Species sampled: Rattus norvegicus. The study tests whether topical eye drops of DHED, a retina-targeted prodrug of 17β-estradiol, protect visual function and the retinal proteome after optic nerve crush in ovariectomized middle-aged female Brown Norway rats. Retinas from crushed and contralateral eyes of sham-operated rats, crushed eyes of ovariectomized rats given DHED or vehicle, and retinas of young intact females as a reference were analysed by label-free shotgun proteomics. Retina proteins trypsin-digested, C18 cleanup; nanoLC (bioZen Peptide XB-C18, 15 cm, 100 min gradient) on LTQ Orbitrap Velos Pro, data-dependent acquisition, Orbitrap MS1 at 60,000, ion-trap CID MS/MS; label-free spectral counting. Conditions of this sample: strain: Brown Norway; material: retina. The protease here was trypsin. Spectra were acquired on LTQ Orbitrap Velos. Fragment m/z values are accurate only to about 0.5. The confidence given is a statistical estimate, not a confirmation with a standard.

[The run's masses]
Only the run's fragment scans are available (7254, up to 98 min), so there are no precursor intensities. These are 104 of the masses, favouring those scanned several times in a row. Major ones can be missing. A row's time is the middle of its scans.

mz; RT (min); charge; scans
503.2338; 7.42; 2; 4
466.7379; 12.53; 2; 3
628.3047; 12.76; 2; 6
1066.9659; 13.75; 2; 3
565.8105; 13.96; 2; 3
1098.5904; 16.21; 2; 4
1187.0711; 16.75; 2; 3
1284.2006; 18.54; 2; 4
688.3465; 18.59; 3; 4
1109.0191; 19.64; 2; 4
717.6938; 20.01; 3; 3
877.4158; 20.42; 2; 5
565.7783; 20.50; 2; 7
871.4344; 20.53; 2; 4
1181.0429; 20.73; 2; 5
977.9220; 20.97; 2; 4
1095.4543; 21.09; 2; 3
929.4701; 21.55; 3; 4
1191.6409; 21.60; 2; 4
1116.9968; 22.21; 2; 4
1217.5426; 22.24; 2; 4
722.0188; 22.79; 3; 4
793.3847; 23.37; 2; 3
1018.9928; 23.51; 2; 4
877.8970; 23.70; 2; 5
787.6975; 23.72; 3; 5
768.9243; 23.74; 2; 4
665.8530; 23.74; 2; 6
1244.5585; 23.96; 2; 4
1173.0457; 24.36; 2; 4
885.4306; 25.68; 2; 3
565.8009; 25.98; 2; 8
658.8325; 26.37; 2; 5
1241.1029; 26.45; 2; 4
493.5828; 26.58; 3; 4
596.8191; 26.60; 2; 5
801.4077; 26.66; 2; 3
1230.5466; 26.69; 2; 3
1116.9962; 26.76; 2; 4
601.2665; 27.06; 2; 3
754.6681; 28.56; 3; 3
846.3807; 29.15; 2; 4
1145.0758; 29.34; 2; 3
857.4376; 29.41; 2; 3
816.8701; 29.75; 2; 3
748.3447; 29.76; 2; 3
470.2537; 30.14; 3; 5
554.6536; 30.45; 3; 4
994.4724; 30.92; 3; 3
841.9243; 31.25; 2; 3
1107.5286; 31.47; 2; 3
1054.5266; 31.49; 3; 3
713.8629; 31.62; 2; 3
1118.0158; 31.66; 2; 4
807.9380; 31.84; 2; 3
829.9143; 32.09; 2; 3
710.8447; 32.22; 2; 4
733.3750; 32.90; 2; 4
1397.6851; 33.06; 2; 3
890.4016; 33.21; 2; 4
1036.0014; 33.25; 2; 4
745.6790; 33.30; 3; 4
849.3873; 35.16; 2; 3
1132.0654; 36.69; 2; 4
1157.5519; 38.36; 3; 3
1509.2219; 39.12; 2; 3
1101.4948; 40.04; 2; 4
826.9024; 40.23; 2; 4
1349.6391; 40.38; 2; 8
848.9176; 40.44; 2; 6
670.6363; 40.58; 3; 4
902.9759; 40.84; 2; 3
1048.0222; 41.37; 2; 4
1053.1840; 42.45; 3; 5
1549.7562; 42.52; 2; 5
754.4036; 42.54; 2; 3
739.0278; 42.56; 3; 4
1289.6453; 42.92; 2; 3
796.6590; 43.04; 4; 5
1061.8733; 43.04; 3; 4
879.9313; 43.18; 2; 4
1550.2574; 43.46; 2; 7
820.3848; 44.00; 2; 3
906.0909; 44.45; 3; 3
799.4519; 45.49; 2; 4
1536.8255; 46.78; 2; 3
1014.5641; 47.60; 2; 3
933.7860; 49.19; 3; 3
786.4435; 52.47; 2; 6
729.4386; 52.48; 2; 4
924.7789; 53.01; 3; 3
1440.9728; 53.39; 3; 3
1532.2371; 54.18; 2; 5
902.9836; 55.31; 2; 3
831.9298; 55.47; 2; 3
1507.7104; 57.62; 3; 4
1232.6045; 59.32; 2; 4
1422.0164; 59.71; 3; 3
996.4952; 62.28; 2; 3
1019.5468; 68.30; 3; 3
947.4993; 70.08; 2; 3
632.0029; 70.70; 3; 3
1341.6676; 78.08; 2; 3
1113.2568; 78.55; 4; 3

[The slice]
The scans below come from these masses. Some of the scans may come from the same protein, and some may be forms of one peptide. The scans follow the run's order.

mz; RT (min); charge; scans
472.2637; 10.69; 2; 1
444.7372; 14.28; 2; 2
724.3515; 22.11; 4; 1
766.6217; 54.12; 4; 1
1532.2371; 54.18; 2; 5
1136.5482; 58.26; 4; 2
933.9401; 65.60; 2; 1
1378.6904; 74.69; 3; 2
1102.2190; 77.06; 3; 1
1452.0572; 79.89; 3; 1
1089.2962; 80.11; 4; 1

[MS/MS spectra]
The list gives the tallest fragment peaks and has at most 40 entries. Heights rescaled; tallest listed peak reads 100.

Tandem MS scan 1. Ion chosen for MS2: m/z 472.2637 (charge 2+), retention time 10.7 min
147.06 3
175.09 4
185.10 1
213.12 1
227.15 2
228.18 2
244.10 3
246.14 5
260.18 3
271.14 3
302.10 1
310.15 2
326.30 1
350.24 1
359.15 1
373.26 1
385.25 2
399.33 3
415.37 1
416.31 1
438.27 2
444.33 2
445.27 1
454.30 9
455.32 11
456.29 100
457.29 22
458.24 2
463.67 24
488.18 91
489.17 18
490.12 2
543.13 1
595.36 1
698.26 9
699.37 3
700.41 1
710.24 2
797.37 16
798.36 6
Interpretation: SREDPLVK - 99%
Assignments:
ion	m/z
y4	456.29
b4	488.18
y4 iso1	457.29
b4 iso1	489.17
b7	797.37
b6	698.26
b7 iso1	798.36
y2	246.14
b6 iso1	699.37
b7^2+	399.33
y1	147.06
b2	244.10
y4-18	438.27

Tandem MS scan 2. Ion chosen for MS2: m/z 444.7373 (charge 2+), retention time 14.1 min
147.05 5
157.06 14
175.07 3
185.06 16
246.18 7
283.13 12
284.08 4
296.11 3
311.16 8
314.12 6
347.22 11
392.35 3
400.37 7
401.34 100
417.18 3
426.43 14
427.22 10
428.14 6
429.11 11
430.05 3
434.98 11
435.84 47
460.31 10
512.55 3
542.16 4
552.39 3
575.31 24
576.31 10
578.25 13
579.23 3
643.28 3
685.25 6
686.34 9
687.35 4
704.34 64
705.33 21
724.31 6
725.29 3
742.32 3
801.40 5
Interpretation: SPEDLTVK - 99%
Assignments:
ion	m/z
y7^2+	401.34
y6	704.34
precursor-18^2+	435.84
y5	575.31
y6 iso1	705.33
b2	185.06
a2	157.06
y3	347.22
b4	429.11
y5 iso1	576.31
y4	460.31
y6-18	686.34
y2	246.18
b3	314.12
b7-18	724.31
y1	147.05
y7	801.40
b5	542.16
b4 iso1	430.05
b3-18	296.11
b7	742.32
b7-18 iso1	725.29
b6	643.28

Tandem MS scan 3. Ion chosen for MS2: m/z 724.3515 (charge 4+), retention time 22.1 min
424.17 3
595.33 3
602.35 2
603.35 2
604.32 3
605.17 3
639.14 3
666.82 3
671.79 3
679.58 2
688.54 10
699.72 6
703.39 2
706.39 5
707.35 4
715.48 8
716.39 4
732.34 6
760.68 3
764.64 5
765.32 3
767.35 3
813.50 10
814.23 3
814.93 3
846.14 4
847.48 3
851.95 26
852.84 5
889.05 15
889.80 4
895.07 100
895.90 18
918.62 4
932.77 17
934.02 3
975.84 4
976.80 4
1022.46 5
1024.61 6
Interpretation: VLEDFVEIHGKHN(+0.98)ERQDDHGYISR - 60%; alternatively VLEDFVEIHGKHNER(+0.98)QDDHGYISR - 15%; alternatively VLEDFVEIHGKHNERQ(+0.98)DDHGYISR - 15%
Assignments for the leading candidate:
ion	m/z
y22^3+	895.07
y21^3+	851.95
y23^3+	932.77
y11^2+ or y17^3+	688.54
y20^3+	813.50
y6	732.34
b17^2+	1024.61
b5	604.32
y7	847.48
y5	595.33
b6	703.39

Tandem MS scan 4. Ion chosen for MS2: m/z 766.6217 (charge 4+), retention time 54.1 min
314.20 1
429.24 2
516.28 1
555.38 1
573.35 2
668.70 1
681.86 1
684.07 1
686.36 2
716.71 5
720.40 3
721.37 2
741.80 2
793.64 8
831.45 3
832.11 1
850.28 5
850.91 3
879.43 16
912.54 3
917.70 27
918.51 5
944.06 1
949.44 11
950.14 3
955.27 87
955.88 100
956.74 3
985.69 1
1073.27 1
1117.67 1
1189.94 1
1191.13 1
Interpretation: TVLDSGISELMTHMWFVMHQPHAGNPK - 90%
Assignments:
ion	m/z
y25^3+	955.27
y24^3+	917.70
y23^3+	879.43
y25-18^3+ or y25-17^3+	949.44
y20^3+	793.64
y22^3+	850.28
y7	720.40
b4	429.24
b7	686.36
b6	573.35
b5	516.28
b3	314.20

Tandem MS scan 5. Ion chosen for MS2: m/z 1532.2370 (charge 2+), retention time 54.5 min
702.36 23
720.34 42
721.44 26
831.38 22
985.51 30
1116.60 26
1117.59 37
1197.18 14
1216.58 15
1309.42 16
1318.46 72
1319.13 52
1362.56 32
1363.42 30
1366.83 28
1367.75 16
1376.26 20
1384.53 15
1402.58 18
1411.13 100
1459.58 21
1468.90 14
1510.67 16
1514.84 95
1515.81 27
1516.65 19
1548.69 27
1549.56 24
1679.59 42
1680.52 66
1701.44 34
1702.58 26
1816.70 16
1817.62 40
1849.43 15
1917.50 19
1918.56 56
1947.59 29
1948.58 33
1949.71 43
Interpretation: TVLDSGISELMTHMWFVMHQPHAGNPK - 90%
Assignments:
ion	m/z
y23^2+	1318.46
y7	720.34
y14	1679.59
y12	1362.56
y12 iso1	1363.42
y9	985.51
y24-18^2+ or b13-18	1366.83
y13	1548.69
y10	1116.60
y7 iso1	721.44
y13 iso1	1549.56
y7-18	702.36
y8-17	831.38
y15	1816.70
b13	1384.53

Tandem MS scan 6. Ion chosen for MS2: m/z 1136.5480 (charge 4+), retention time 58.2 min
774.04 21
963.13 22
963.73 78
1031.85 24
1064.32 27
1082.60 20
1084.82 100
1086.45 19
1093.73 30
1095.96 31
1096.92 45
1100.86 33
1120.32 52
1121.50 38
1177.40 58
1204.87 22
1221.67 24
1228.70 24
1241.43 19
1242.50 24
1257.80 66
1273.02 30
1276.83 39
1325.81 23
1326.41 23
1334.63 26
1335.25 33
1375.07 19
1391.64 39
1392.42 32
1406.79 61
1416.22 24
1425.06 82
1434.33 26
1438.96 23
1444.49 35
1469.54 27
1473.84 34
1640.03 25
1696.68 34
Interpretation: VIDFHYPNELLQEYNWELADQPQN(+0.98)LEEILTHC(+57.02)QTTLK - 30%; alternatively VIDFHYPNELLQEYNWELADQPQNLEEILTHC(+57.02)Q(+0.98)TTLK - 20%; alternatively VIDFHYPNELLQEYNWELADQPQ(+0.98)NLEEILTHC(+57.02)QTTLK - 20%; alternatively VIDFHYPNELLQEYNWELADQ(+0.98)PQNLEEILTHC(+57.02)QTTLK - 10%; alternatively something else - 20%
Assignments for the leading candidate:
ion	m/z
y18^2+	1084.82
y16^2+	963.73
y20^2+	1177.40
y19^2+	1120.32
y23^2+	1391.64
y35^3+	1444.49
b17^2+	1095.96
b12	1469.54
y22^2+	1334.63
b16^2+	1031.85
b10	1228.70
y22-18^2+ or y11-18	1325.81
y21^2+	1241.43

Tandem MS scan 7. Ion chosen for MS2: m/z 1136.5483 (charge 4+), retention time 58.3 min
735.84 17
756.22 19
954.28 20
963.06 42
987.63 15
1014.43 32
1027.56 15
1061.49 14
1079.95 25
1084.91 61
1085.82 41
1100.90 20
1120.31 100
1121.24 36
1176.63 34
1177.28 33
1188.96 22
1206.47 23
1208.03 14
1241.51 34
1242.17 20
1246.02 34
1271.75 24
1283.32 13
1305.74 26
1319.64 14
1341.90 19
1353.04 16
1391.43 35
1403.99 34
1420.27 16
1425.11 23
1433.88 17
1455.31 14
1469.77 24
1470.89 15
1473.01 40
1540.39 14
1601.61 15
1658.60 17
Interpretation: VIDFHYPNELLQEYNWELADQ(+0.98)PQNLEEILTHC(+57.02)QTTLK - 20%; alternatively VIDFHYPNELLQEYNWELADQPQN(+0.98)LEEILTHC(+57.02)QTTLK - 10%; alternatively VIDFHYPNELLQEYNWELADQPQNLEEILTHC(+57.02)Q(+0.98)TTLK - 10%; alternatively VIDFHYPNELLQEYN(+0.98)WELADQPQNLEEILTHC(+57.02)QTTLK - 10%; alternatively something else - 50%
Assignments for the leading candidate:
ion	m/z
y18^2+	1084.91
y16^2+	963.06
y12	1473.01
b20^2+	1246.02
y21^2+	1241.51
y20^2+	1177.28
b12	1469.77
b11	1341.90
y27^2+	1658.60
b12^2+	735.84
b12 iso1	1470.89

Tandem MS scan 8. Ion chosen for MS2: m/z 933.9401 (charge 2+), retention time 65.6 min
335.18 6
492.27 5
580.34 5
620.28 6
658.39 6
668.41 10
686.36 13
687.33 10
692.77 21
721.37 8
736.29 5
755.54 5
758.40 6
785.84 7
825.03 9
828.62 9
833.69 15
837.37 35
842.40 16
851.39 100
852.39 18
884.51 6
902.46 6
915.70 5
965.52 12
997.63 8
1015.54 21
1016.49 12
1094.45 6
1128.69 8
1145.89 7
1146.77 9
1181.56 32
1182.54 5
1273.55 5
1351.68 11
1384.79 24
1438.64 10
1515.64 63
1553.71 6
Interpretation: TVLDSGISELMTHMWF - 99%
Assignments:
ion	m/z
b15^2+	851.39
b14	1515.64
y9	1181.56
b13	1384.79
b10	1015.54
y6	852.39
b15-18^2+	842.40
b7	686.36
y7	965.52
b10 iso1	1016.49
y11	1351.68
y12	1438.64
b7-18	668.41
y14-18^2+	825.03
b11	1146.77
b11-18	1128.69
y5	721.37
b10-18	997.63
b9-18	884.51
y2-17	335.18
y4	620.28
b14^2+	758.40
a7	658.39
y13	1553.71
b9	902.46
y8	1094.45
y9 iso1	1182.54
b8-18	755.54

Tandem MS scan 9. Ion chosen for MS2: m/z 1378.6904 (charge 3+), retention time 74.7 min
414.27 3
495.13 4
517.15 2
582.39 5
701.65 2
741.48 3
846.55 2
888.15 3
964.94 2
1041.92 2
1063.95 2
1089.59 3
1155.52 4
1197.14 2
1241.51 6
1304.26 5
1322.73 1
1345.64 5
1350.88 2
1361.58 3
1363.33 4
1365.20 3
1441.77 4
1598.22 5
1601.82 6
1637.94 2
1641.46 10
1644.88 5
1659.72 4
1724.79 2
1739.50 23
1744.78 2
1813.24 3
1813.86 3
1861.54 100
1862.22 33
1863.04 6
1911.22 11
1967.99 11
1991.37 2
Interpretation: AQNVPFPVSTLVEFVIAATDC(+57.02)TGQEVTDPAKC(+57.02)N(+0.98)LLAEK - 30%; alternatively AQNVPFPVSTLVEFVIAATDC(+57.02)TGQ(+0.98)EVTDPAKC(+57.02)NLLAEK - 15%; alternatively something else - 55%
Assignments for the leading candidate:
ion	m/z
y34^2+	1861.54
y32^2+	1739.50
y35^2+	1911.22
y36^2+	1967.99
y30^2+	1641.46
y29^2+	1598.22
y22^2+	1197.14

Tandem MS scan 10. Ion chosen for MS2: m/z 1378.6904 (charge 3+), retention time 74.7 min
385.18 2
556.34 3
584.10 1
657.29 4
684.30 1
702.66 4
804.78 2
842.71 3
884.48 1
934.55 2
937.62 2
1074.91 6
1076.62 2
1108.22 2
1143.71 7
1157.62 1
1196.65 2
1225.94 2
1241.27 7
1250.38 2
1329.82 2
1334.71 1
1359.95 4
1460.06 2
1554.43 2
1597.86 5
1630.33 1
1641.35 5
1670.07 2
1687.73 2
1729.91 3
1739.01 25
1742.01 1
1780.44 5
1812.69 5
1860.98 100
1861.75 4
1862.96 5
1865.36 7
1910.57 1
Interpretation: AQNVPFPVSTLVEFVIAATDC(+57.02)TGQEVTDPAKC(+57.02)NLLAEK isolated at M+1 - 90%
Assignments:
ion	m/z
y34^2+	1860.98
y32^2+	1739.01
y34^3+	1241.27
y10	1143.71
y19^2+	1074.91
y33^2+	1812.69
b6	657.29
y12	1359.95
y32-18^2+	1729.91
y5-17	556.34
y22^2+	1196.65
y17^2+	937.62
b16	1742.01

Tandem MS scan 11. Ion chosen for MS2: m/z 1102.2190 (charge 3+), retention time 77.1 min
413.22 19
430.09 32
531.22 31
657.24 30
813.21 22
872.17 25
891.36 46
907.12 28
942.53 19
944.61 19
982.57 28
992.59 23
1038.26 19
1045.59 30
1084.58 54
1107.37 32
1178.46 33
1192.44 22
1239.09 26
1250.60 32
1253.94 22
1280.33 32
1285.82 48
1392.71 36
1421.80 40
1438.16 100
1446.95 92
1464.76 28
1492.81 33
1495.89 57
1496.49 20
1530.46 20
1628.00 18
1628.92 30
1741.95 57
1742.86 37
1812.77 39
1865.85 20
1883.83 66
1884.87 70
Interpretation: AQNVPFPVSTLVEFVIAATDC(+57.02)TGQEVTDPAK - 90%
Assignments:
ion	m/z
b27^2+	1438.16
y27^2+	1446.95
b18 iso1	1884.87
b18	1883.83
b16	1741.95
b28^2+	1495.89
y13	1421.80
b17	1812.77
b16 iso1	1742.86
y14	1492.81
y4	430.09
y5	531.22
y10	1045.59
b6	657.24
b15	1628.92
b17^2+	907.12
b12	1253.94
b18-18	1865.85
y28^2+	1496.49
b4	413.22
b18^2+	942.53
y9	944.61

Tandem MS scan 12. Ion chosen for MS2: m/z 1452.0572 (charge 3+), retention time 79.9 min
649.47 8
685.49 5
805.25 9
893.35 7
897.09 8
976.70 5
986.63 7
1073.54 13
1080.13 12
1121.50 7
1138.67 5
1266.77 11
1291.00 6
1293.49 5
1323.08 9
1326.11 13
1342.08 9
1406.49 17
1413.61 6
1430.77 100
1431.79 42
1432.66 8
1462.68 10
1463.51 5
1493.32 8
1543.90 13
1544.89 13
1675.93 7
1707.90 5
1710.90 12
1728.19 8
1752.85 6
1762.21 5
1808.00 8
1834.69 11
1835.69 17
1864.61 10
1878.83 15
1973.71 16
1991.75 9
Interpretation: ALGPFYPSRLFDQFFGEGLFEYDLLPFLSSTISPYYR isolated at M+1 - 40%; alternatively ALGPFYPSRLFDQ(+0.98)FFGEGLFEYDLLPFLSSTISPYYR - 20%; alternatively something else - 40%
Assignments for the leading candidate:
ion	m/z
y12	1430.77
y12 iso1	1431.79
b33^2+	1878.83
y13 iso1	1544.89
y13	1543.90
y9	1073.54
b32^2+	1834.69
b25^2+	1462.68
b6	649.47
b30^2+	1728.19
y8	986.63
y12-17	1413.61
y5	685.49

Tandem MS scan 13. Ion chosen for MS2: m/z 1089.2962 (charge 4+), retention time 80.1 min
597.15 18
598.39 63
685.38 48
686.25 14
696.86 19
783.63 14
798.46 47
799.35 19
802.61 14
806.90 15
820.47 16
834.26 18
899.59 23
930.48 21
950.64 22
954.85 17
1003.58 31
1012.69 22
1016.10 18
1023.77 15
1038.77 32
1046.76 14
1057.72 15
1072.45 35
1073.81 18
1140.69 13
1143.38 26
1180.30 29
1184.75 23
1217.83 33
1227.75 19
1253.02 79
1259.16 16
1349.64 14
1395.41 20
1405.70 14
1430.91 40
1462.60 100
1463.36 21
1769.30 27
Interpretation: ALGPFYPSRLFDQFFGEGLFEYDLLPFLSSTISPYYR isolated at M+1 - 85%; alternatively something else - 15%
Assignments:
ion	m/z
b25^2+	1462.60
y4	598.39
y5	685.38
y6	798.46
y12	1430.91
b19^2+	1072.45
y7	899.59
y6 iso1	799.35
y9	1073.81
b14^2+	820.47
y5 iso1	686.25
b24^2+	1405.70

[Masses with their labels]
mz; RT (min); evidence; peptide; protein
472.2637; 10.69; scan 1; SREDPLVK; Gngt1
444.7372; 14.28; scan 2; SPEDLTVK; Cryaa (or a close relative)
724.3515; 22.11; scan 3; VLEDFVEIHGKHN(+0.98)ERQDDHGYISR (site uncertain); Cryaa
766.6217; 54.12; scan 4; TVLDSGISELMTHMWFVMHQPHAGNPK; Cryaa
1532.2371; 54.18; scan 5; TVLDSGISELMTHMWFVMHQPHAGNPK; Cryaa
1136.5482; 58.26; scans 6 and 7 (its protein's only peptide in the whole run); VIDFHYPNELLQEYNWELADQPQN(+0.98)LEEILTHC(+57.02)QTTLK (only a guess); Gad2, if the peptide is right (rests on one peptide)
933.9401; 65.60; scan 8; TVLDSGISELMTHMWF; Cryaa
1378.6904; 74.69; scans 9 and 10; AQNVPFPVSTLVEFVIAATDC(+57.02)TGQEVTDPAKC(+57.02)NLLAEK isolated at M+1; Ahsg
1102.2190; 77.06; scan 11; AQNVPFPVSTLVEFVIAATDC(+57.02)TGQEVTDPAK; Ahsg
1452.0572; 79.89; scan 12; ALGPFYPSRLFDQFFGEGLFEYDLLPFLSSTISPYYR isolated at M+1 (only a guess); Cryaa, if the peptide is right
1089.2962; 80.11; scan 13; ALGPFYPSRLFDQFFGEGLFEYDLLPFLSSTISPYYR isolated at M+1; Cryaa

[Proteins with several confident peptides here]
- Scans 2, 3, 4, 5, 8 and 13: 5 peptides of Alpha-crystallin A chain (Cryaa, P24623). These scans cover residues 13-49, 55-81 and 104-135 of its 196 residues. 1 of the peptides could also come from a close relative. Scan 12 may belong here too.
- Scans 10 and 11: 2 peptides of Alpha-2-HS-glycoprotein (Ahsg, P24090). These scans cover residues 188-225 of its 352 residues. Scan 9 may belong here too.